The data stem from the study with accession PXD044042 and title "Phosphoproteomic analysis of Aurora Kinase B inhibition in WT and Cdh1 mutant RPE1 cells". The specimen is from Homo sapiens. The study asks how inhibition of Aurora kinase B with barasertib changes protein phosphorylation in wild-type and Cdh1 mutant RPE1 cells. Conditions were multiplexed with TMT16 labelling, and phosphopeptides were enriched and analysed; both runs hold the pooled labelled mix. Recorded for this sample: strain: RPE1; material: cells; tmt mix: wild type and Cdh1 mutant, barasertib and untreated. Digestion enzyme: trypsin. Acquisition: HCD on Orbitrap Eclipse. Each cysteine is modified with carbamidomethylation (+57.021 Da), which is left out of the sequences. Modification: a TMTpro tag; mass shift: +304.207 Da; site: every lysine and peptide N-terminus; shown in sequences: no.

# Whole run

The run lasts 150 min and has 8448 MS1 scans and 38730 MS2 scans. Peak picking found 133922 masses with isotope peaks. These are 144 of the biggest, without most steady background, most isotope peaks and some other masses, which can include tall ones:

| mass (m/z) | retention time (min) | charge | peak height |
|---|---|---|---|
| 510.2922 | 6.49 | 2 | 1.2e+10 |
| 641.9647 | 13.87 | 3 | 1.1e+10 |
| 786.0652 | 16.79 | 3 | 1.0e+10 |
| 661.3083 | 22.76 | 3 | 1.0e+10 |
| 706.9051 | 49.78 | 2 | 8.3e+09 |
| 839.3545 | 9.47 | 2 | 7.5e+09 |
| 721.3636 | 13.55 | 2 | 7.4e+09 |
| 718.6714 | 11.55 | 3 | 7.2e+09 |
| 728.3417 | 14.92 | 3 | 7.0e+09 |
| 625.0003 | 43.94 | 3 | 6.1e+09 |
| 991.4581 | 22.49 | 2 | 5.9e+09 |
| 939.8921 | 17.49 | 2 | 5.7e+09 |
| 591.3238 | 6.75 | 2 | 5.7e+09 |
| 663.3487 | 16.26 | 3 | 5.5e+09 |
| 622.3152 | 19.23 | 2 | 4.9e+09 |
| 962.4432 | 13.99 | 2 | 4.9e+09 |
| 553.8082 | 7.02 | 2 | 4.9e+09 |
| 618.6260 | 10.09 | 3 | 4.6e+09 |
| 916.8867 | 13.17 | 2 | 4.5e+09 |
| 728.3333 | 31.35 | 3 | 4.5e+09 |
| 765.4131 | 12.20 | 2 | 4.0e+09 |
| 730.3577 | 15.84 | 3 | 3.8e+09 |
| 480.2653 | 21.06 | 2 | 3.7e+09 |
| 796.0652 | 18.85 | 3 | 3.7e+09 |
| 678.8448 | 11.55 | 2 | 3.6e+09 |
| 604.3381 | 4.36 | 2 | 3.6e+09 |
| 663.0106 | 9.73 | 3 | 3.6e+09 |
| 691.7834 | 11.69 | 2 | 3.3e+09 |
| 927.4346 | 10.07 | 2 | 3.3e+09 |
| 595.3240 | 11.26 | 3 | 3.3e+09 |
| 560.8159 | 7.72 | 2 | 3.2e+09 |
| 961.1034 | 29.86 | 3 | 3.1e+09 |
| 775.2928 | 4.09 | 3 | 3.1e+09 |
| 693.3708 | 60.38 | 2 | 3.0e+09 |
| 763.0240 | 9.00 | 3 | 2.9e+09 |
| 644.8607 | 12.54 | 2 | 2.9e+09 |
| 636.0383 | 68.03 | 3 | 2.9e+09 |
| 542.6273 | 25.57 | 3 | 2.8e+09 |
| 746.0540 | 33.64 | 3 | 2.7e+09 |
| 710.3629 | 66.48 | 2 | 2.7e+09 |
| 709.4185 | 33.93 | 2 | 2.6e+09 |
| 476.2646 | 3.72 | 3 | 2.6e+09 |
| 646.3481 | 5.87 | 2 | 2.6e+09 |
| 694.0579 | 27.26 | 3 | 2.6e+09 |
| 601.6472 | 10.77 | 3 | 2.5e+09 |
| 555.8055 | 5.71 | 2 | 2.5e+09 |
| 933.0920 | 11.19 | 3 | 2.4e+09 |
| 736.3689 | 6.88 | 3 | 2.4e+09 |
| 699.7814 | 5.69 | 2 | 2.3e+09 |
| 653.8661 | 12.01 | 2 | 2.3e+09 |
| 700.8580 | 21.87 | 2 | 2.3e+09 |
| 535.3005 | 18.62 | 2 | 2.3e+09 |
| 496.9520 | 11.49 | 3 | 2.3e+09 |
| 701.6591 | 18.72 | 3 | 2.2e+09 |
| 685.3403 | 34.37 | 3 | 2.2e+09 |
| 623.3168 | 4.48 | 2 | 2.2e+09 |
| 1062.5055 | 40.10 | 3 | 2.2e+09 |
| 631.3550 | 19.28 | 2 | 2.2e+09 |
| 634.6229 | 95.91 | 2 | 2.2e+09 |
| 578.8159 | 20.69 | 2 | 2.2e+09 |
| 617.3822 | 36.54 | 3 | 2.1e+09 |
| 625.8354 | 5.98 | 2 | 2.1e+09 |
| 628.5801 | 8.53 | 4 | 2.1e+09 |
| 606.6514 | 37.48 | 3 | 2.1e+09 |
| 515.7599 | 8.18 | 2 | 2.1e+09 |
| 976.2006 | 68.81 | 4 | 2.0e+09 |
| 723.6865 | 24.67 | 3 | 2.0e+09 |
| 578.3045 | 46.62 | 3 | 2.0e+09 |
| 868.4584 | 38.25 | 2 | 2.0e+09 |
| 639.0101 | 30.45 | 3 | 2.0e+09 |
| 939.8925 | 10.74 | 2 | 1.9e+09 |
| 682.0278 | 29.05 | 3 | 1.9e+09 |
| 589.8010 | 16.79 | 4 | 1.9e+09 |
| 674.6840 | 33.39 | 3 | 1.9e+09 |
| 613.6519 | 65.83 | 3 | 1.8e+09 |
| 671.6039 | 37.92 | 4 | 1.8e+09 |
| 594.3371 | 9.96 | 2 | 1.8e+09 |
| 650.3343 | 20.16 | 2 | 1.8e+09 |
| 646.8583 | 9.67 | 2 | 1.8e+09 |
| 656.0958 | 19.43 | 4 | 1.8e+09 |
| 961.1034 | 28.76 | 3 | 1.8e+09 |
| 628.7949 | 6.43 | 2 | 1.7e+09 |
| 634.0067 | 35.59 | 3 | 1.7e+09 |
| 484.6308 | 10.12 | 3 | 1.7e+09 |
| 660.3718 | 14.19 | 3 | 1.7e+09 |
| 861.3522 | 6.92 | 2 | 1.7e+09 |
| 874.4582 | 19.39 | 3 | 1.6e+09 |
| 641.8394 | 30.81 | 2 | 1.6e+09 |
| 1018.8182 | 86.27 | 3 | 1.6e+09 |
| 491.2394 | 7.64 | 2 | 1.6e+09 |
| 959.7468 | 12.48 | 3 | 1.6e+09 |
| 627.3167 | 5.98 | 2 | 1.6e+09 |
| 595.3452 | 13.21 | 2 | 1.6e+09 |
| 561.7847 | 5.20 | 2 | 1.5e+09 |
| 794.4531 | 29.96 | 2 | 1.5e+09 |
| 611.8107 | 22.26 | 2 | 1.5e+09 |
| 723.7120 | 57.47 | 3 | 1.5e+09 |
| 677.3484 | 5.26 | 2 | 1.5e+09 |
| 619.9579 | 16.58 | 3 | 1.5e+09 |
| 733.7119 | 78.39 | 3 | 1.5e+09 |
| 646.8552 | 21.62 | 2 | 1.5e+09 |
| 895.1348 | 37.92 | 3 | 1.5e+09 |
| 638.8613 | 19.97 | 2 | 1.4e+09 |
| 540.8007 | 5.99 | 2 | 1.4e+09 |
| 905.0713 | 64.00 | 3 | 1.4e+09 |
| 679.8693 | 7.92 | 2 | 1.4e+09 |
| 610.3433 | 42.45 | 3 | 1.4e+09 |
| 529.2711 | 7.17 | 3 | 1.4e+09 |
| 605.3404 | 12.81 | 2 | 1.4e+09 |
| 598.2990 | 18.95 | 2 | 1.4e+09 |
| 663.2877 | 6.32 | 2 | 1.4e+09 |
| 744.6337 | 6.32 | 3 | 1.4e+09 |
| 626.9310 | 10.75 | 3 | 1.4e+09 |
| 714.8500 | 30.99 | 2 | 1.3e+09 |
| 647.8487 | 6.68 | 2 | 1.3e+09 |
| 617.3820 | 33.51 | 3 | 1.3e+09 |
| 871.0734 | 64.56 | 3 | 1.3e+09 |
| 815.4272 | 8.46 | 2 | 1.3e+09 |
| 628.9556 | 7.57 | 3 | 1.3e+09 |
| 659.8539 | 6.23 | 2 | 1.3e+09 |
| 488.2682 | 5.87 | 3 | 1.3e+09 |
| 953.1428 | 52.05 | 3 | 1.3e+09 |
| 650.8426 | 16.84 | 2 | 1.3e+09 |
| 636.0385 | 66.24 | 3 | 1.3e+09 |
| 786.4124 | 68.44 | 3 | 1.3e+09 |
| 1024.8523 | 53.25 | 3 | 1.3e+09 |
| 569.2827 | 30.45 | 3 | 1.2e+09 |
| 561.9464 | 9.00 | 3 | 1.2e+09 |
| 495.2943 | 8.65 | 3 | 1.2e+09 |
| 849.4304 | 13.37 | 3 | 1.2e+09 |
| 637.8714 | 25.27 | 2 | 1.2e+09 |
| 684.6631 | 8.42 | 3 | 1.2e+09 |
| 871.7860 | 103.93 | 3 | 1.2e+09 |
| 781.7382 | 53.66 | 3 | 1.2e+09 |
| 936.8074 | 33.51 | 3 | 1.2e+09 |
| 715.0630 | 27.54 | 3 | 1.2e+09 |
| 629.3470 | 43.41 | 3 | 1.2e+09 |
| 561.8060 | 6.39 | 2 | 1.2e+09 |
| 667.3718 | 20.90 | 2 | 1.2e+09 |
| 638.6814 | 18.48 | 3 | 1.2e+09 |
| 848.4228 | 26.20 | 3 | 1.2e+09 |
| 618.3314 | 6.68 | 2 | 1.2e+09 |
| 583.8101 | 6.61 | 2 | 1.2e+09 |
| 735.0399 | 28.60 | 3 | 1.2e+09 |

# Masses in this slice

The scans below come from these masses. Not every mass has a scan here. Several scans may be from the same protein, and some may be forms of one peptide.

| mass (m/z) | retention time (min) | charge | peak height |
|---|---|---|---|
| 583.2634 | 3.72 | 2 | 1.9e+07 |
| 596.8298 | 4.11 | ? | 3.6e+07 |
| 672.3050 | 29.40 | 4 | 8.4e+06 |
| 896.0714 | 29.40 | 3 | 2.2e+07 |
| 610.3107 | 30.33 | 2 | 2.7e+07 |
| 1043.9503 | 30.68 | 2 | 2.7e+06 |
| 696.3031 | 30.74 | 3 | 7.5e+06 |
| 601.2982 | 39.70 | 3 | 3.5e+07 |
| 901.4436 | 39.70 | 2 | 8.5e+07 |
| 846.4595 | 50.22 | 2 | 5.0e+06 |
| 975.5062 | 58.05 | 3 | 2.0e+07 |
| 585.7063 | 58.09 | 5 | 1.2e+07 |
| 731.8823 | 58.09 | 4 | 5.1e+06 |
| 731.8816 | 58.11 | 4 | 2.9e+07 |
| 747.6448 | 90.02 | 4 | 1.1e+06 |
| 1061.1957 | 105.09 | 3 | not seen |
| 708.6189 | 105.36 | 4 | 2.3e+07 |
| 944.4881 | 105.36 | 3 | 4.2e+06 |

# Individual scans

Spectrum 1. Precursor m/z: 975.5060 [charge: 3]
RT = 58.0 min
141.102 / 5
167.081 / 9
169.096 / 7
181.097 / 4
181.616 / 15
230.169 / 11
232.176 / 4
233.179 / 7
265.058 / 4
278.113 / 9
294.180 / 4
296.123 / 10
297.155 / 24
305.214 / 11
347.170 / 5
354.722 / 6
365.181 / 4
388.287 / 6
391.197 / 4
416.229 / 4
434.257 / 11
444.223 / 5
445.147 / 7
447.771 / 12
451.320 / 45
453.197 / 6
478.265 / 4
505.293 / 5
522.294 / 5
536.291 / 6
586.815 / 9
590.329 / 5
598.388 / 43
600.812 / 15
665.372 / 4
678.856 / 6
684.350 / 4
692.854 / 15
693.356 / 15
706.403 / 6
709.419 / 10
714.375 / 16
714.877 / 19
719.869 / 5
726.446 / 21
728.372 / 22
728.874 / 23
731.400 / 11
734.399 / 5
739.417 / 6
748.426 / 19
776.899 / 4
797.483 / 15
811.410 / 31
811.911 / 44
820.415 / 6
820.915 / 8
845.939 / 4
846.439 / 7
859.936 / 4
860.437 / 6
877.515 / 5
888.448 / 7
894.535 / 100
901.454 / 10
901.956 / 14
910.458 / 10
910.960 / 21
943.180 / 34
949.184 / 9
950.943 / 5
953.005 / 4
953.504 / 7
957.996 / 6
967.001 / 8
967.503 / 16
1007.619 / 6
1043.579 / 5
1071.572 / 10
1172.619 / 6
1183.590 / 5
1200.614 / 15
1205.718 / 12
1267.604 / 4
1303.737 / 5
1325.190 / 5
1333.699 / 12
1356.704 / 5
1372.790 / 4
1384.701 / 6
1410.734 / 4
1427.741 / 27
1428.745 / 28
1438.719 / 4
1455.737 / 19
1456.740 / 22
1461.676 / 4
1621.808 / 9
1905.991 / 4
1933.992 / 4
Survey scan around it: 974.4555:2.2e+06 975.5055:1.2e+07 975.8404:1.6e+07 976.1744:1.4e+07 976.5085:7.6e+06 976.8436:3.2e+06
Best hit: EASRPPEEPSAPS(ph)PTLPAQFK
Match probability: 99%
Protein: Negative elongation factor A (NELFA, Q9H3P2)
Fragment assignments: 141.10 [int. AP-CO], 169.10 [int. AP], 265.06 [int. PS(ph)], 297.16 [int. PAQ], 305.21 [whole tag], 347.17 [int. AQF], 434.26 [b1], 444.22 [int. PAQF], 447.77 [y5²⁺], 451.32 [y1], 453.20 [int. PPEE], 505.29 [b2], 536.29 [b7²⁺], 598.39 [y2], 600.81 [b8²⁺], 692.85 [b10²⁺], 693.36 [b10²⁺ iso1], 709.42 [y3-NH3], 726.45 [y3], 728.37 [b11²⁺], 728.87 [b11²⁺ iso1], 731.40 [b4-NH3], 748.43 [b4], 776.90 [b12²⁺], 797.48 [y4], 811.41 [b13-H3PO4²⁺], 811.91 [b13-H3PO4²⁺ iso1], 859.94 [b14-H3PO4²⁺], 860.44 [b14-H3PO4²⁺ iso1], 877.52 [y5-NH3], 894.54 [y5], 910.46 [b15-H3PO4²⁺], 910.96 [b15-H3PO4²⁺ iso1], 950.94 [b15-NH3²⁺], 967.00 [b16-H3PO4²⁺], 967.50 [b16-H3PO4²⁺ iso1], 1007.62 [y6], 1043.58 [a7], 1071.57 [b7], 1172.62 [a8], 1183.59 [b8-NH3], 1200.61 [b8], 1205.72 [y8], 1356.70 [a10], 1384.70 [b10], 1427.74 [a11], 1428.75 [a11 iso1], 1438.72 [b11-NH3], 1455.74 [b11], 1456.74 [b11 iso1], 1621.81 [b13-H3PO4]

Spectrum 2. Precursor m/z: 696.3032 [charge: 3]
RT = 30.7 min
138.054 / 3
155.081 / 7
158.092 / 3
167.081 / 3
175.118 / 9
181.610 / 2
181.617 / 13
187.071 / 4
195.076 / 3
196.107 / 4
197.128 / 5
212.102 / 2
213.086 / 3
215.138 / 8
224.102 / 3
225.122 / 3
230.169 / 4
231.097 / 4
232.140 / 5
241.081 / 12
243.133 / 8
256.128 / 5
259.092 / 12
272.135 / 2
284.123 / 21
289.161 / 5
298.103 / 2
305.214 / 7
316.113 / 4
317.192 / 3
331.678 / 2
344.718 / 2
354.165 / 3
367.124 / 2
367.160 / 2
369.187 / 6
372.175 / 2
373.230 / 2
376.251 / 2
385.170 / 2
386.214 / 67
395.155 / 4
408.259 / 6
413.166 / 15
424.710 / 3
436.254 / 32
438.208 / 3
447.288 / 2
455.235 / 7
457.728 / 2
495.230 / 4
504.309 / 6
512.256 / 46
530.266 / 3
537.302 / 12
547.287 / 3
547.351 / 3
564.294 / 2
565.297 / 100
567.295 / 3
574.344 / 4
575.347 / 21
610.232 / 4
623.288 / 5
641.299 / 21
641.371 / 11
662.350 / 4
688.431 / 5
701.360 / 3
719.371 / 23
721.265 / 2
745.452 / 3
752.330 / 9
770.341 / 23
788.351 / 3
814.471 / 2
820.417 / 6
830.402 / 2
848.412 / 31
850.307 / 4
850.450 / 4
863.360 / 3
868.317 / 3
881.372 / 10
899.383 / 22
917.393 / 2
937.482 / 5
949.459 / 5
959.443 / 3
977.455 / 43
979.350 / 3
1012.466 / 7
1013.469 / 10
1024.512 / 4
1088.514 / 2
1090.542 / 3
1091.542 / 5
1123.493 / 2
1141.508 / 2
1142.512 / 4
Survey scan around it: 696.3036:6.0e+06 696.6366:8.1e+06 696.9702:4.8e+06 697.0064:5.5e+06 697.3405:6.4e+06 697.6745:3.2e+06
Best hit: MEPGEELEEEGS(ph)PGGR
Match probability: 99%
Protein: UPF0696 protein C11orf68 (C11orf68, Q9H3H3)
Fragment assignments: 155.08 [int. PG], 158.09 [y1-NH3], 175.12 [y1], 187.07 [int. GE], 212.10 [int. PGG], 215.14 [int. EL-CO], 225.12 [int. EL-H2O], 231.10 [int. EE-CO], 232.14 [y2], 241.08 [int. EE-H2O], 243.13 [int. EL], 259.09 [int. EE], 272.14 [y3-NH3], 284.12 [int. EPG], 289.16 [y3], 298.10 [int. GEE-H2O], 305.21 [whole tag], 316.11 [int. GEE], 354.17 [int. EEL-H2O], 369.19 [y4-NH3], 372.18 [int. EEL], 386.21 [y4], 408.26 [a1], 413.17 [int. EPGE], 436.25 [b1], 455.24 [y5-H3PO4], 512.26 [y6-H3PO4], 537.30 [a2], 547.29 [b2-H2O], 565.30 [b2], 610.23 [y6], 641.30 [y7-H3PO4], 662.35 [b3], 701.36 [b4-H2O], 719.37 [b4], 721.27 [y7-H2O], 770.34 [y8-H3PO4], 820.42 [a5], 830.40 [b5-H2O], 848.41 [b5], 850.31 [y8-H2O], 868.32 [y8], 899.38 [y9-H3PO4], 949.46 [a6], 959.44 [b6-H2O], 977.46 [b6], 979.35 [y9-H2O], 1012.47 [y10-H3PO4], 1090.54 [b7], 1141.51 [y11-H3PO4]

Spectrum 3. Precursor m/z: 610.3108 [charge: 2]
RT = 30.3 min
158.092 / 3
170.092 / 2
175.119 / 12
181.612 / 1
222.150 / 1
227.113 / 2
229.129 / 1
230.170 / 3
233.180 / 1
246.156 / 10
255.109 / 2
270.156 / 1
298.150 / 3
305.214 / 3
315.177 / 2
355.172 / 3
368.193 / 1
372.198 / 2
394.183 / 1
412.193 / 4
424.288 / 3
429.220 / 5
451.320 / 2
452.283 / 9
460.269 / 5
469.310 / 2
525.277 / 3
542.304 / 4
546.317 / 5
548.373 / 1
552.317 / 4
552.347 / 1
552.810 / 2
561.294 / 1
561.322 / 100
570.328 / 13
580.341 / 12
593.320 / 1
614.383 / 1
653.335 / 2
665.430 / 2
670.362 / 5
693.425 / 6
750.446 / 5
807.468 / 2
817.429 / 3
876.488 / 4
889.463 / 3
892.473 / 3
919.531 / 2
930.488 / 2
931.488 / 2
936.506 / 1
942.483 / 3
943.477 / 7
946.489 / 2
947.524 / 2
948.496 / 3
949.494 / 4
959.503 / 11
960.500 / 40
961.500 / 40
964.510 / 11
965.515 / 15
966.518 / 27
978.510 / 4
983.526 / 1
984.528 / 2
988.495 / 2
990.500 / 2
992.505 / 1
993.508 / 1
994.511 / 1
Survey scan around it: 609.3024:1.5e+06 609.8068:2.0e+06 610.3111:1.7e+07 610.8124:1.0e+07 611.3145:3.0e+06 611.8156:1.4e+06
Best hit: FQLGGS(ph)AR
Match probability: 99%
Protein: UPF0696 protein C11orf68 (C11orf68, Q9H3H3)
Fragment assignments: 158.09 [y1-NH3], 175.12 [y1], 229.13 [y2-NH3], 246.16 [y2], 305.21 [whole tag], 315.18 [y3-H3PO4], 372.20 [y4-H3PO4], 424.29 [a1], 429.22 [y5-H3PO4], 452.28 [b1], 542.30 [y6-H3PO4], 552.35 [a2], 561.32 [parent-H3PO4²⁺], 580.34 [b2], 665.43 [a3], 670.36 [y7-H3PO4], 693.43 [b3], 750.45 [b4], 807.47 [b5], 876.49 [b6-H3PO4], 947.52 [b7-H3PO4]

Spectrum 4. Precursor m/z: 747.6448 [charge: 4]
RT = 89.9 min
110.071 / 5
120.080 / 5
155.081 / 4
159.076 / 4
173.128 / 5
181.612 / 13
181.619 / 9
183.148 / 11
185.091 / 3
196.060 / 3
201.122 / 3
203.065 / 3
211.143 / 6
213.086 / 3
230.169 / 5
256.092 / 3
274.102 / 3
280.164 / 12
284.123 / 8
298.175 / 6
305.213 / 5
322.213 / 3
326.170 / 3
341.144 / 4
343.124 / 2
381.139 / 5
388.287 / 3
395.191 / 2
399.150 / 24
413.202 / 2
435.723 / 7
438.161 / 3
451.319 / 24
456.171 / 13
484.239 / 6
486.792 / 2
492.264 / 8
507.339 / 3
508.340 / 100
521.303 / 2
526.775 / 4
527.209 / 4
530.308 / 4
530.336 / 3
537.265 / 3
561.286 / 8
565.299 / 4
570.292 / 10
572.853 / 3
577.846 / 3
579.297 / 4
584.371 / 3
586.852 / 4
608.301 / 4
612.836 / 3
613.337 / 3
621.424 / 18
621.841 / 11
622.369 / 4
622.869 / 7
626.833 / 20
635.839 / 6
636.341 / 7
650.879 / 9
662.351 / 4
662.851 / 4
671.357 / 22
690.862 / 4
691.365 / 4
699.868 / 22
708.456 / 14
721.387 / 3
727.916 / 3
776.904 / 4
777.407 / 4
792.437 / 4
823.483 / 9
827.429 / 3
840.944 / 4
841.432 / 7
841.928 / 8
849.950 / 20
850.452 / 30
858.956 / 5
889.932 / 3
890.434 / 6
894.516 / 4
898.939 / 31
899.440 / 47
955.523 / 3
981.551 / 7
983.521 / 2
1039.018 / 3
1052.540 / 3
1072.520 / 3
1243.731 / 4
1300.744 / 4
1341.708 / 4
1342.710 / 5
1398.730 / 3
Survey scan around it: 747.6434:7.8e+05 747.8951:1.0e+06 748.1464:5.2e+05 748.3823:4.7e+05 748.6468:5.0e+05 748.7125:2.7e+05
Best hit: RS(ph)LELSSLAGPGEDPLSADSLGK
Match probability: 99%
Protein: Phosphatidylinositol-3,5-bisphosphate 3-phosphatase MTMR3 (MTMR3, Q13615)
Fragment assignments: 155.08 [int. GP], 159.08 [int. SA], 173.13 [int. LS-CO], 183.15 [int. PL-CO], 185.09 [int. DP-CO], 201.12 [int. LS], 203.07 [int. DS], 211.14 [int. PL], 213.09 [int. DP], 256.09 [int. SAD-H2O], 274.10 [int. SAD], 280.16 [int. PLS-H2O], 284.12 [int. PGE], 298.18 [int. PLS], 305.21 [whole tag], 322.21 [b3-H3PO4²⁺], 326.17 [int. DPL], 341.14 [int. GPGE], 399.15 [int. PGED], 413.20 [int. DPLS], 435.72 [b4²⁺], 451.32 [y1], 484.24 [int. PLSAD], 486.79 [b6-H3PO4²⁺], 492.26 [b5²⁺], 508.34 [y2], 526.78 [b6-H2O²⁺], 530.31 [b7-H3PO4²⁺], 530.34 [b2-H3PO4], 570.29 [b7-H2O²⁺], 579.30 [b7²⁺], 586.85 [b8-H3PO4²⁺], 621.42 [y3], 622.37 [b9-H3PO4²⁺], 626.83 [b8-H2O²⁺], 635.84 [b8²⁺], 636.34 [b8²⁺ iso1], 650.88 [b10-H3PO4²⁺], 662.35 [b9-H2O²⁺], 662.85 [b9-H2O²⁺ iso1], 671.36 [b9²⁺], 690.86 [b10-H2O²⁺], 691.37 [b10-H2O²⁺ iso1], 699.87 [b10²⁺], 708.46 [y4], 727.92 [b12-H3PO4²⁺], 776.90 [b12²⁺], 777.41 [b12²⁺ iso1], 792.44 [b13-H3PO4²⁺], 823.48 [y5], 841.43 [b13²⁺], 841.93 [b13²⁺ iso1], 849.95 [b14-H3PO4²⁺], 850.45 [b14-H3PO4²⁺ iso1], 889.93 [b14-H2O²⁺], 890.43 [b14-NH3²⁺], 894.52 [y6], 898.94 [b14²⁺], 899.44 [b14²⁺ iso1], 955.52 [a5], 981.55 [y7], 983.52 [b5], 1039.02 [b17-NH3²⁺], 1052.54 [b6-H2O], 1243.73 [b9-H3PO4], 1300.74 [b10-H3PO4], 1341.71 [b9], 1342.71 [b9 iso1], 1398.73 [b10]

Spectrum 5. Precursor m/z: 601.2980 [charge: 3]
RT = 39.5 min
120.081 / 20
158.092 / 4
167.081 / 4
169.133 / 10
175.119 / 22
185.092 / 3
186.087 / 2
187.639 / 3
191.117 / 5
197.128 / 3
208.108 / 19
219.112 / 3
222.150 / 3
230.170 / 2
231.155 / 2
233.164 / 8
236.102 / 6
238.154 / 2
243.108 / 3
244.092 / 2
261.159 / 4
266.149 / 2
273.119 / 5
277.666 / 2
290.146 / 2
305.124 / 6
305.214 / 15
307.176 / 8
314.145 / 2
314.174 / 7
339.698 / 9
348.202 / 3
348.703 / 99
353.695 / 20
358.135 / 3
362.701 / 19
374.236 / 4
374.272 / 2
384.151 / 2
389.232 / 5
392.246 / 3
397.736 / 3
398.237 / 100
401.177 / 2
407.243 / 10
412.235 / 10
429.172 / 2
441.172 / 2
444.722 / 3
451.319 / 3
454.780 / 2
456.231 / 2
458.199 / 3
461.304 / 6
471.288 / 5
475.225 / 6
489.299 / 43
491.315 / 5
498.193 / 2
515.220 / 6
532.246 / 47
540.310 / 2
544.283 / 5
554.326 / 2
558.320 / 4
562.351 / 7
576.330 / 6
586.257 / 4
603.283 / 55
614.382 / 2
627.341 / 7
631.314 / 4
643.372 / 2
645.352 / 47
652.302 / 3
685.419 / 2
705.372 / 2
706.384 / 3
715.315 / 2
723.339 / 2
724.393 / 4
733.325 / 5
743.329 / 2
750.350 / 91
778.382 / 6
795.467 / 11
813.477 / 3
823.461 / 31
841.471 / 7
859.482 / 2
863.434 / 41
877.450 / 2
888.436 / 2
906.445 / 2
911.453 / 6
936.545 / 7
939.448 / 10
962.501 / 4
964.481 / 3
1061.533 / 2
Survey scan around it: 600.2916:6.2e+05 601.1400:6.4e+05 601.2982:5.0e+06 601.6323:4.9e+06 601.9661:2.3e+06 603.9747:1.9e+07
Best hit: PSSS(ph)PVIFAGGQDR
Match probability: 90%
Protein: Poly(rC)-binding protein 2 (PCBP2, Q15366)
Fragment assignments: 120.08 [immonium F], 158.09 [y1-NH3], 169.13 [int. PV-CO], 175.12 [y1], 186.09 [int. GQ], 191.12 [int. FA-CO], 197.13 [int. PV], 219.11 [int. FA], 233.16 [int. IF-CO], 243.11 [int. GGQ], 244.09 [int. QD], 261.16 [int. IF], 273.12 [y2-NH3], 290.15 [y2], 305.21 [whole tag], 314.15 [int. AGGQ], 358.14 [int. GGQD], 374.27 [a1], 401.18 [y3-NH3], 458.20 [y4-NH3], 461.30 [a2], 471.29 [b2-H2O], 475.23 [y4], 489.30 [b2], 515.22 [y5-NH3], 532.25 [y5], 558.32 [b3-H2O], 576.33 [b3], 586.26 [y6-NH3], 603.28 [y6], 645.35 [b4-H3PO4], 733.33 [y7-NH3], 743.33 [b4], 750.35 [y7], 841.47 [b6-H3PO4], 863.43 [y8], 911.45 [a6], 939.45 [b6], 962.50 [y9]

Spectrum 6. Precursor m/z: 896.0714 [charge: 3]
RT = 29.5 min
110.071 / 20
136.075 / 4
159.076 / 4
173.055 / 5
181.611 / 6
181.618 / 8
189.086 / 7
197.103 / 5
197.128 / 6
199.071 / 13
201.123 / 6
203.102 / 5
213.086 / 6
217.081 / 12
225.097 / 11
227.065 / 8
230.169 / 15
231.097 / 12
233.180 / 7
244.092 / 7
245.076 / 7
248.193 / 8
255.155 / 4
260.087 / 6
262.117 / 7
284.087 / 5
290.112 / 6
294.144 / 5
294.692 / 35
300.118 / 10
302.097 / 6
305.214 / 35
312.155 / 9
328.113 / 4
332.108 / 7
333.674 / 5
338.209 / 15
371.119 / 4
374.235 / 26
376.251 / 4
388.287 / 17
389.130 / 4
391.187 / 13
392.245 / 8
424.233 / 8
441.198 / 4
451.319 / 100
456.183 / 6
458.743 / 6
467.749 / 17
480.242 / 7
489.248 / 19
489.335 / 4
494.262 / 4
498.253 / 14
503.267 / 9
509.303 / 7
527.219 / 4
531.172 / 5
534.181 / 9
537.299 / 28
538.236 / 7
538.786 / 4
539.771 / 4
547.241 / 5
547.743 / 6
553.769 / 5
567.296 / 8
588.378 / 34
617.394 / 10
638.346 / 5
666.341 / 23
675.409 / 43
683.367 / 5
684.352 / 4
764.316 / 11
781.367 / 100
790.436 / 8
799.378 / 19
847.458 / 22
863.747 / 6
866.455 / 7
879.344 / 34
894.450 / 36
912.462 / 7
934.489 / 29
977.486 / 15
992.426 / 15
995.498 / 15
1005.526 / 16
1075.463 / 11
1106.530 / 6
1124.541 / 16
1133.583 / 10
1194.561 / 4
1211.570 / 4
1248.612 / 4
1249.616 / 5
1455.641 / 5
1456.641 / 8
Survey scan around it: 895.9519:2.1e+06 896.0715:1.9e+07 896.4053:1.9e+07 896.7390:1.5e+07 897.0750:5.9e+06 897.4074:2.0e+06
Best hit: S(ph)YEDLTESEDGAASGDSHK
Match probability: 99%
Protein: Vacuolar fusion protein MON1 homolog A (MON1A, Q86VX9)
Fragment assignments: 110.07 [immonium H], 136.08 [immonium Y], 159.08 [int. AS], 173.06 [int. DG], 189.09 [int. ES-CO], 197.10 [int. SH-CO], 199.07 [int. ES-H2O], 203.10 [int. TE-CO], 213.09 [int. TE-H2O], 217.08 [int. ES], 225.10 [int. SH], 227.07 [int. ED-H2O], 231.10 [int. TE], 244.09 [int. DGA], 245.08 [int. ED], 260.09 [int. SGD], 284.09 [int. EDG-H2O], 294.69 [y2²⁺], 302.10 [int. EDG], 305.21 [whole tag], 332.11 [int. SED], 338.21 [y3²⁺], 389.13 [int. SEDG], 424.23 [y5²⁺], 451.32 [y1], 458.74 [y6-H2O²⁺], 467.75 [y6²⁺], 494.26 [y7-H2O²⁺], 503.27 [y7²⁺], 537.30 [b2-H3PO4], 538.79 [y8²⁺], 567.30 [y9²⁺], 588.38 [y2], 666.34 [b3-H3PO4], 675.41 [y3], 764.32 [b3], 781.37 [b4-H3PO4], 790.44 [y4], 847.46 [y5], 879.34 [b4], 894.45 [b5-H3PO4], 934.49 [y6], 992.43 [b5], 995.50 [b6-H3PO4], 1005.53 [y7], 1075.46 [b6-H2O], 1124.54 [b7-H3PO4], 1133.58 [y9], 1211.57 [b8-H3PO4], 1248.61 [y10], 1249.62 [y10 iso1], 1455.64 [b10-H3PO4], 1456.64 [b10-H3PO4 iso1]

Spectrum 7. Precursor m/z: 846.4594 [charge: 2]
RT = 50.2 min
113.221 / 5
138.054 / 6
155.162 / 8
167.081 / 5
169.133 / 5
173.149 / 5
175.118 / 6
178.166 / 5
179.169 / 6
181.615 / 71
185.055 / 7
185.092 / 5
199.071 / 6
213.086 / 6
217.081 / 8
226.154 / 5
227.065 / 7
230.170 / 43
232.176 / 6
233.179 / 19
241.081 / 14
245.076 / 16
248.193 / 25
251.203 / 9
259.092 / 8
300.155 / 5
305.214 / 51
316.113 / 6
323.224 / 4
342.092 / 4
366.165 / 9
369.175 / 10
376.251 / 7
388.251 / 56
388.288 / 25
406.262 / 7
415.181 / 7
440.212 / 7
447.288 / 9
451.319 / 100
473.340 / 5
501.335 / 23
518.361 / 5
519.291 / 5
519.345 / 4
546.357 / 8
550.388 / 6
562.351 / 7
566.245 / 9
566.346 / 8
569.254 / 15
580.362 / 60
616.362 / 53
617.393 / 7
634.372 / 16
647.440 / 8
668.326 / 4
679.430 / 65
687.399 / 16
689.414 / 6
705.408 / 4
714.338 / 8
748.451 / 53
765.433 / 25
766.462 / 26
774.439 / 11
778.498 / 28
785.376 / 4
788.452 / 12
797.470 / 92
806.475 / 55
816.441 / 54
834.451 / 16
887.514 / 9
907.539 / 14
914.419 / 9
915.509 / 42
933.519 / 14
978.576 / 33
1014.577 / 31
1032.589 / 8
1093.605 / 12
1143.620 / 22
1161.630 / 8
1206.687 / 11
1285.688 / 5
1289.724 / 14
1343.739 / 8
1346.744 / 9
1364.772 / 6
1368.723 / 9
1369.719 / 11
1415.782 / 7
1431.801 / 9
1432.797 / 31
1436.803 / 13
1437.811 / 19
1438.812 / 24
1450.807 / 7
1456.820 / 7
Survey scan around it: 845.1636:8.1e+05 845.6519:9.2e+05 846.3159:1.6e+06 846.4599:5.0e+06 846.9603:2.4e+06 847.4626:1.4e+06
Best hit: T(ph)LDAEVVEK
Match probability: 99%
Protein: Negative elongation factor A (NELFA, Q9H3P2)
Fragment assignments: 300.16 [int. LDA], 305.21 [whole tag], 316.11 [int. DAE], 415.18 [int. DAEV], 451.32 [y1], 501.34 [b2-H3PO4], 562.35 [y2-H2O], 580.36 [y2], 616.36 [b3-H3PO4], 679.43 [y3], 687.40 [b4-H3PO4], 714.34 [b3], 778.50 [y4], 785.38 [b4], 797.47 [parent-H3PO4²⁺], 816.44 [b5-H3PO4], 907.54 [y5], 914.42 [b5], 915.51 [b6-H3PO4], 978.58 [y6], 1014.58 [b7-H3PO4], 1093.61 [y7], 1143.62 [b8-H3PO4], 1206.69 [y8]

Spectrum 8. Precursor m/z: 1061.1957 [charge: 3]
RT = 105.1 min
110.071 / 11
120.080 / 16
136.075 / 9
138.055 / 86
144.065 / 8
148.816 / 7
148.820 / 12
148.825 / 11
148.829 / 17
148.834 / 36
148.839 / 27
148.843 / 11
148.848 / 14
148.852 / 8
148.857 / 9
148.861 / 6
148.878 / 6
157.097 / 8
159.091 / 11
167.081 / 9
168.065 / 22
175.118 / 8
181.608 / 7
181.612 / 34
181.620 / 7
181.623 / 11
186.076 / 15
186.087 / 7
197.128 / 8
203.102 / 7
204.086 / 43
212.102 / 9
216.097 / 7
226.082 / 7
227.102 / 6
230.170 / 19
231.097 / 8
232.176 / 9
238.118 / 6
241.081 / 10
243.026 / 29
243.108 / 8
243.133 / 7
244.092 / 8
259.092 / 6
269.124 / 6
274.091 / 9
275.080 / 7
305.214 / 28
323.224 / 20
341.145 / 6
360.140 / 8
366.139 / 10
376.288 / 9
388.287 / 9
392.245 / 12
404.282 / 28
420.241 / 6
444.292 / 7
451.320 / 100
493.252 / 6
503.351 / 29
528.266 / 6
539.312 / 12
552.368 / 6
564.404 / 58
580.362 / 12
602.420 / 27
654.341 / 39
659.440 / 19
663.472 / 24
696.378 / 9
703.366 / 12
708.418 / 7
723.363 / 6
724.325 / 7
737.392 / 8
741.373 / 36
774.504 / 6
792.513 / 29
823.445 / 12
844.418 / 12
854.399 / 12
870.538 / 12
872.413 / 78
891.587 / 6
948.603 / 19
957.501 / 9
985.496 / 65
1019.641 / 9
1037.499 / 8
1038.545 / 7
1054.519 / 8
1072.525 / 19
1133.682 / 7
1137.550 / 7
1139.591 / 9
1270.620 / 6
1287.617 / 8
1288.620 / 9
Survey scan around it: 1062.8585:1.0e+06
Best hit: SFDSMISTNCTEELENAGVEVLK
Match probability: 99%
Protein: Glutathione reductase, mitochondrial (GSR, P00390)
Fragment assignments: 120.08 [immonium F], 243.11 [int. NAG], 305.21 [whole tag], 360.14 [int. TEE], 392.25 [b1], 451.32 [y1], 539.31 [b2], 564.40 [y2], 654.34 [b3], 663.47 [y3], 723.36 [b4-H2O], 741.37 [b4], 774.50 [y4-H2O], 792.51 [y4], 844.42 [a5], 854.40 [b5-H2O], 872.41 [b5], 891.59 [y5], 948.60 [y6], 957.50 [a6], 985.50 [b6], 1019.64 [y7], 1054.52 [b7-H2O], 1072.53 [b7], 1133.68 [y8], 1287.62 [b9], 1288.62 [b9 iso1]

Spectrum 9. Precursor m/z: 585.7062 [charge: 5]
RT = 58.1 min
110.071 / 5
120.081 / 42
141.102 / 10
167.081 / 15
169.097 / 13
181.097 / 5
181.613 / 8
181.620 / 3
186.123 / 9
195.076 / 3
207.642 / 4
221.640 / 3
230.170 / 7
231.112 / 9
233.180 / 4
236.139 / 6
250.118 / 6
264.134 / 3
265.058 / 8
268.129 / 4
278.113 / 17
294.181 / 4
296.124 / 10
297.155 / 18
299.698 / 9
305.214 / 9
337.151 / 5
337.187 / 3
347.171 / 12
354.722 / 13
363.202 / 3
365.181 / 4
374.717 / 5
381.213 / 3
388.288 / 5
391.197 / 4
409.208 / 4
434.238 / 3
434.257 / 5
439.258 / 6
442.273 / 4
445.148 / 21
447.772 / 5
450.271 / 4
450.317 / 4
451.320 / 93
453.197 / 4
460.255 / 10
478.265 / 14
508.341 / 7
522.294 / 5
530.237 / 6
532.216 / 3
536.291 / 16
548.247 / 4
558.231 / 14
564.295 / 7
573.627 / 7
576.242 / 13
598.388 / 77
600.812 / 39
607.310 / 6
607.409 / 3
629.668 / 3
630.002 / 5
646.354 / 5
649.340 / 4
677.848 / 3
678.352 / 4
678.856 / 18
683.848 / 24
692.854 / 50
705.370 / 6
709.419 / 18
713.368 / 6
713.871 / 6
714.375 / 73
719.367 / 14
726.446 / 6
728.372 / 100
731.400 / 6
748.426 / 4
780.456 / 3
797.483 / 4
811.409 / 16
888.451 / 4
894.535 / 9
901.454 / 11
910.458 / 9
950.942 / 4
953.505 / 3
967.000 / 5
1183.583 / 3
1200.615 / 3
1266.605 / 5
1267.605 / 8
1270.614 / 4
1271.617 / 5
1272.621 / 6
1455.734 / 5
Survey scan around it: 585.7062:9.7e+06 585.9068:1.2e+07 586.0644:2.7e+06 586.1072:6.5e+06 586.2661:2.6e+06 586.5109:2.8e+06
The same neutral mass as scan 1, in a different charge state and at about the same time. The peaks in common include scan 1's b11, b11²⁺, y1, y2, y3, y4, y5 and y5²⁺.
Best hit: EASRPPEEPSAPS(ph)PTLPAQFK
Match probability: 95%
Protein: Negative elongation factor A (NELFA, Q9H3P2)
Fragment assignments: 120.08 [immonium F], 141.10 [int. AP-CO], 169.10 [int. AP], 265.06 [int. PS(ph)], 297.16 [int. PAQ], 299.70 [y2²⁺], 305.21 [whole tag], 347.17 [int. AQF], 374.72 [b4²⁺], 434.26 [b1], 439.26 [y5-NH3²⁺], 447.77 [y5²⁺], 451.32 [y1], 453.20 [int. PPEE], 536.29 [b7²⁺], 576.24 [int. PS(ph)PTL], 598.39 [y2], 600.81 [b8²⁺], 649.34 [b9²⁺], 678.35 [y9-NH3²⁺], 683.85 [b10-H2O²⁺], 692.85 [b10²⁺], 709.42 [y3-NH3], 719.37 [b11-H2O²⁺], 726.45 [y3], 728.37 [b11²⁺], 731.40 [b4-NH3], 748.43 [b4], 780.46 [y4-NH3], 797.48 [y4], 811.41 [b13-H3PO4²⁺], 894.54 [y5], 910.46 [b15-H3PO4²⁺], 950.94 [b15-NH3²⁺], 967.00 [b16-H3PO4²⁺], 1183.58 [b8-NH3], 1200.62 [b8], 1455.73 [b11]

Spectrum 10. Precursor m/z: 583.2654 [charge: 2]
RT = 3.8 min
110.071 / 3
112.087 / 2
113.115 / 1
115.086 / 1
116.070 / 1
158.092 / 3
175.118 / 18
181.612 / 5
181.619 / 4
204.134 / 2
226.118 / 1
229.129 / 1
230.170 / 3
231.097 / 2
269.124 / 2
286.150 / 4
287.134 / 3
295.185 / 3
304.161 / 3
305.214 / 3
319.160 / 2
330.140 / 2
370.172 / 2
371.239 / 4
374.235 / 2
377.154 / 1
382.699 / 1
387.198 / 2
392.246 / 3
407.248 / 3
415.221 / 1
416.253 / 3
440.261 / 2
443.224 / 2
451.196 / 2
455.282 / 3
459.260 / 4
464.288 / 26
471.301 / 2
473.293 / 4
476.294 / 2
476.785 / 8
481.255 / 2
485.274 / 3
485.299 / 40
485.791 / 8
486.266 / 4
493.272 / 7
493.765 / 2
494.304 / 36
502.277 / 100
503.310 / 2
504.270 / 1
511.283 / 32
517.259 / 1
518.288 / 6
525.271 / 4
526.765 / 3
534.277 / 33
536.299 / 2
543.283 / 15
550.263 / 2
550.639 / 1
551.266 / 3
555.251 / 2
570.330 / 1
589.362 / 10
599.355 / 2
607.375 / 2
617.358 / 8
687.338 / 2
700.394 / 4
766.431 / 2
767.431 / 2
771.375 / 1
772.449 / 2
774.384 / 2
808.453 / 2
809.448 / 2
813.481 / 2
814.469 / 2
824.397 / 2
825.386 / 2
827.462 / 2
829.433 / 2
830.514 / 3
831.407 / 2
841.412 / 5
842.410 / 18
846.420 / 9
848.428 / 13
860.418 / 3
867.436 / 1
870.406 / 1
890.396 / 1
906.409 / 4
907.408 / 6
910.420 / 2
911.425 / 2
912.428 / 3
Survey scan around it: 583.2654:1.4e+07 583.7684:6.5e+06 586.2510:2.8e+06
Best hit: SGS(ph)VM(ox)ER
Match probability: 80%
Alternative assignments: S(ph)GSVM(ox)ER (confidence 10%)
Protein: Trafficking protein particle complex subunit 14 (TRAPPC14, Q8WVR3)
Fragment assignments (first sequence): 112.09 [immonium R-NH3], 158.09 [y1-NH3], 175.12 [y1], 286.15 [y2-H2O], 287.13 [y2-NH3], 304.16 [y2], 305.21 [whole tag], 387.20 [y3-CH4SO], 392.25 [b1], 451.20 [y3], 486.27 [y4-CH4SO], 518.29 [b3-H3PO4], 534.28 [parent-H3PO4²⁺], 550.26 [y4], 551.27 [parent-CH4SO²⁺], 617.36 [b4-H3PO4]

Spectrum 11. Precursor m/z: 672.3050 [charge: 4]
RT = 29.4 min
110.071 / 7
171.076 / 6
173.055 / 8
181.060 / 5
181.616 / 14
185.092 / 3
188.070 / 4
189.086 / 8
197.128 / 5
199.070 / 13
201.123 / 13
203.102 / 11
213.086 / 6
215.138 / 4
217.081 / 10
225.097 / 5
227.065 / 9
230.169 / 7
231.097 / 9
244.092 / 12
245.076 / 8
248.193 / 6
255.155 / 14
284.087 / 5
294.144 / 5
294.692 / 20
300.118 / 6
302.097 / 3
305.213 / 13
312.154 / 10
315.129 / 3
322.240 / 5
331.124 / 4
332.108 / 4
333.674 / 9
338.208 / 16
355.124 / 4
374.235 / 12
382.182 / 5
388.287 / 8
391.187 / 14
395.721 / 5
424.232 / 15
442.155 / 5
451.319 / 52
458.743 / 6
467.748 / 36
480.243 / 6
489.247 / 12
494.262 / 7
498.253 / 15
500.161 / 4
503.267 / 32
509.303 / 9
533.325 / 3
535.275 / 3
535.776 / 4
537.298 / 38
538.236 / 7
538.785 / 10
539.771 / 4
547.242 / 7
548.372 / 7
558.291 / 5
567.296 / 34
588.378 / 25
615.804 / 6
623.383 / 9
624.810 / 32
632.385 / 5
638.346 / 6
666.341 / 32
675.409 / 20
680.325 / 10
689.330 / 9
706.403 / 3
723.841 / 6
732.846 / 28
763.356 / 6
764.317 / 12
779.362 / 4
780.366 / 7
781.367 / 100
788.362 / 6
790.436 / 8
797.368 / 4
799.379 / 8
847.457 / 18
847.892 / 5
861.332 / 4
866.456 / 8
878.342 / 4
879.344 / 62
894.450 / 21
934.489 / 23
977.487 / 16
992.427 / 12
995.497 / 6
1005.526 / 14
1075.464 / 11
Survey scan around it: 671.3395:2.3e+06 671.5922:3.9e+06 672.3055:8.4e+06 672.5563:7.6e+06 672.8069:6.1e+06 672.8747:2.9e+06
The same neutral mass as scan 6, in a different charge state and at about the same time. Shared peaks include that scan's y5, y5²⁺, y6, y6²⁺, y7, y7²⁺, y8²⁺ and y9²⁺.
Best hit: S(ph)YEDLTESEDGAASGDSHK
Match probability: 99%
Protein: Vacuolar fusion protein MON1 homolog A (MON1A, Q86VX9)
Fragment assignments: 110.07 [immonium H], 173.06 [int. DG], 189.09 [int. ES-CO], 197.13 [int. LT-H2O], 199.07 [int. ES-H2O], 203.10 [int. TE-CO], 213.09 [int. TE-H2O], 215.14 [int. LT], 217.08 [int. ES], 225.10 [int. SH], 227.07 [int. ED-H2O], 231.10 [int. TE], 244.09 [int. DGA], 245.08 [int. ED], 284.09 [int. EDG-H2O], 294.69 [y2²⁺], 302.10 [int. EDG], 305.21 [whole tag], 315.13 [int. DGAA], 331.12 [int. ASGD], 332.11 [int. SED], 338.21 [y3²⁺], 395.72 [y4²⁺], 424.23 [y5²⁺], 451.32 [y1], 458.74 [y6-H2O²⁺], 467.75 [y6²⁺], 494.26 [y7-H2O²⁺], 503.27 [y7²⁺], 537.30 [b2-H3PO4], 538.79 [y8²⁺], 558.29 [y9-H2O²⁺], 567.30 [y9²⁺], 588.38 [y2], 615.80 [y10-H2O²⁺], 624.81 [y10²⁺], 666.34 [b3-H3PO4], 675.41 [y3], 680.33 [y11-H2O²⁺], 689.33 [y11²⁺], 723.84 [y12-H2O²⁺], 732.85 [y12²⁺], 764.32 [b3], 781.37 [b4-H3PO4], 788.36 [y13-H2O²⁺], 790.44 [y4], 797.37 [y13²⁺], 847.46 [y5], 847.89 [y14²⁺], 861.33 [b4-H2O], 879.34 [b4], 894.45 [b5-H3PO4], 934.49 [y6], 992.43 [b5], 995.50 [b6-H3PO4], 1005.53 [y7], 1075.46 [b6-H2O]

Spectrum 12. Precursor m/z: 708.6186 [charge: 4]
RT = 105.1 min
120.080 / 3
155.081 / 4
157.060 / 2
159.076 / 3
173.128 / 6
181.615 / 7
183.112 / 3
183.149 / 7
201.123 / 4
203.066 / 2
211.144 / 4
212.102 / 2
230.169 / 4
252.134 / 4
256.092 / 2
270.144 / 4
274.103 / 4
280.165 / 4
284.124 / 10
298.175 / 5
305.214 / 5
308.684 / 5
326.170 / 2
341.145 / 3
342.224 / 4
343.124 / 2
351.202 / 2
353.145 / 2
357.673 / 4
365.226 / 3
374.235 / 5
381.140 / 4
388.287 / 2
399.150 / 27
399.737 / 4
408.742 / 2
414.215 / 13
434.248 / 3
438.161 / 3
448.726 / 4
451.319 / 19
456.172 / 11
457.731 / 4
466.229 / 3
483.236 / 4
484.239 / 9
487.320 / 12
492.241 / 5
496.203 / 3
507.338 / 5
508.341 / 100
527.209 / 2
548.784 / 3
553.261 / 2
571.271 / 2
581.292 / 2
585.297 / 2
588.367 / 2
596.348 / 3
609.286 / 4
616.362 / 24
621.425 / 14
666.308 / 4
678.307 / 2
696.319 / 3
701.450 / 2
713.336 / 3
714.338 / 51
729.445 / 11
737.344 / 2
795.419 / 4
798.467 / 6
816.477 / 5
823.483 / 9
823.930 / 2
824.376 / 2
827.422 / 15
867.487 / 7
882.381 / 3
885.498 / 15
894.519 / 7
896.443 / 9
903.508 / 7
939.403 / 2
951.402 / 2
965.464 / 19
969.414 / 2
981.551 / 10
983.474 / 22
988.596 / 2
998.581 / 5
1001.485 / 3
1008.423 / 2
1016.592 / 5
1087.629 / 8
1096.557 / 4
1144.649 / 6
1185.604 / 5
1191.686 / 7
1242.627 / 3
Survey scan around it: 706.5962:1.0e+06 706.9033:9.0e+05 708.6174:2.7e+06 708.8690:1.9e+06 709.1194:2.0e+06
Relative to scan 4, the neutral mass is about 156.10 Da lighter. Recurring here: scan 4's y1, y2, y3, y5, y6 and y7. Shifted by that mass: scan 4's b5 to 827.42 (b4 here), b9 to 1185.60 (b8 here), b10 to 1242.63 (b9 here).
Best hit: S(ph)LELSSLAGPGEDPLSADSLGK
Match probability: 99%
Protein: Phosphatidylinositol-3,5-bisphosphate 3-phosphatase MTMR3 (MTMR3, Q13615)
Fragment assignments: 155.08 [int. GP], 159.08 [int. SA], 173.13 [int. LS-CO], 183.11 [int. LS-H2O], 183.15 [int. PL-CO], 201.12 [int. LS], 203.07 [int. DS], 211.14 [int. PL], 212.10 [int. GPG], 256.09 [int. SAD-H2O], 274.10 [int. SAD], 280.17 [int. PLS-H2O], 284.12 [int. PGE], 298.18 [int. PLS], 305.21 [whole tag], 326.17 [int. DPL], 341.15 [int. GPGE], 399.15 [int. PGED], 451.32 [y1], 484.24 [int. PLSAD], 487.32 [b2-H3PO4], 496.20 [int. PGEDP], 508.34 [y2], 571.27 [int. PLSADS], 585.30 [b2], 596.35 [y9²⁺], 609.29 [int. PGEDPL], 616.36 [b3-H3PO4], 621.43 [y3], 714.34 [b3], 729.45 [b4-H3PO4], 795.42 [y13²⁺], 816.48 [b5-H3PO4], 823.48 [y5], 823.93 [y14²⁺], 827.42 [b4], 894.52 [y6], 896.44 [b5-H2O], 903.51 [b6-H3PO4], 981.55 [y7], 983.47 [b6-H2O], 1001.49 [b6], 1016.59 [b7-H3PO4], 1087.63 [b8-H3PO4], 1096.56 [b7-H2O], 1144.65 [b9-H3PO4], 1185.60 [b8], 1191.69 [y9], 1242.63 [b9]

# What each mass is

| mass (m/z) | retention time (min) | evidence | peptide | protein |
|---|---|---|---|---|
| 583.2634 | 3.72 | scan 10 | SGS(ph)VM(ox)ER (site uncertain) | TRAPPC14 |
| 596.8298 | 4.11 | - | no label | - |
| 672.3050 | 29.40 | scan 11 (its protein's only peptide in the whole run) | S(ph)YEDLTESEDGAASGDSHK | MON1A (rests on one peptide) |
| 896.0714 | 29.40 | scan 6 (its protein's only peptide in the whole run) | S(ph)YEDLTESEDGAASGDSHK | MON1A (rests on one peptide) |
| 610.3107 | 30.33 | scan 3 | FQLGGS(ph)AR | C11orf68 |
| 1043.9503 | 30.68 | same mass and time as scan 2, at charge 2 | MEPGEELEEEGS(ph)PGGR | C11orf68 |
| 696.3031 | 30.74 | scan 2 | MEPGEELEEEGS(ph)PGGR | C11orf68 |
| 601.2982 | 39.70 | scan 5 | PSSS(ph)PVIFAGGQDR | PCBP2 |
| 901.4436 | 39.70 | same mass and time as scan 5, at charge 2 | PSSS(ph)PVIFAGGQDR | PCBP2 |
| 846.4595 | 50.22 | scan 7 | T(ph)LDAEVVEK | NELFA |
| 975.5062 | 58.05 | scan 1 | EASRPPEEPSAPS(ph)PTLPAQFK | NELFA |
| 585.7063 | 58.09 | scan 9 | EASRPPEEPSAPS(ph)PTLPAQFK | NELFA |
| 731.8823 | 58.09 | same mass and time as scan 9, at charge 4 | EASRPPEEPSAPS(ph)PTLPAQFK | NELFA |
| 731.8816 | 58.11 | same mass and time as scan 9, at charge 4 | EASRPPEEPSAPS(ph)PTLPAQFK | NELFA |
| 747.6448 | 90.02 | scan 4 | RS(ph)LELSSLAGPGEDPLSADSLGK | MTMR3 |
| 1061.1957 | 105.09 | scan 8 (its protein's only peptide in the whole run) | SFDSMISTNCTEELENAGVEVLK | GSR (rests on one peptide) |
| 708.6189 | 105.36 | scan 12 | S(ph)LELSSLAGPGEDPLSADSLGK | MTMR3 |
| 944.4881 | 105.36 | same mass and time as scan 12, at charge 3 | S(ph)LELSSLAGPGEDPLSADSLGK | MTMR3 |

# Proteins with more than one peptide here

- Scans 1, 7 and 9: 2 peptides of Negative elongation factor A (NELFA, Q9H3P2). These scans cover residues 277-285 and 351-371 of its 528 residues.
- Scans 2 and 3: 2 peptides of UPF0696 protein C11orf68 (C11orf68, Q9H3H3). These scans cover residues 42-57 and 271-278 of its 292 residues.
- Scans 4 and 12: 2 peptides of Phosphatidylinositol-3,5-bisphosphate 3-phosphatase MTMR3 (MTMR3, Q13615). These scans cover residues 646-668 of its 1198 residues.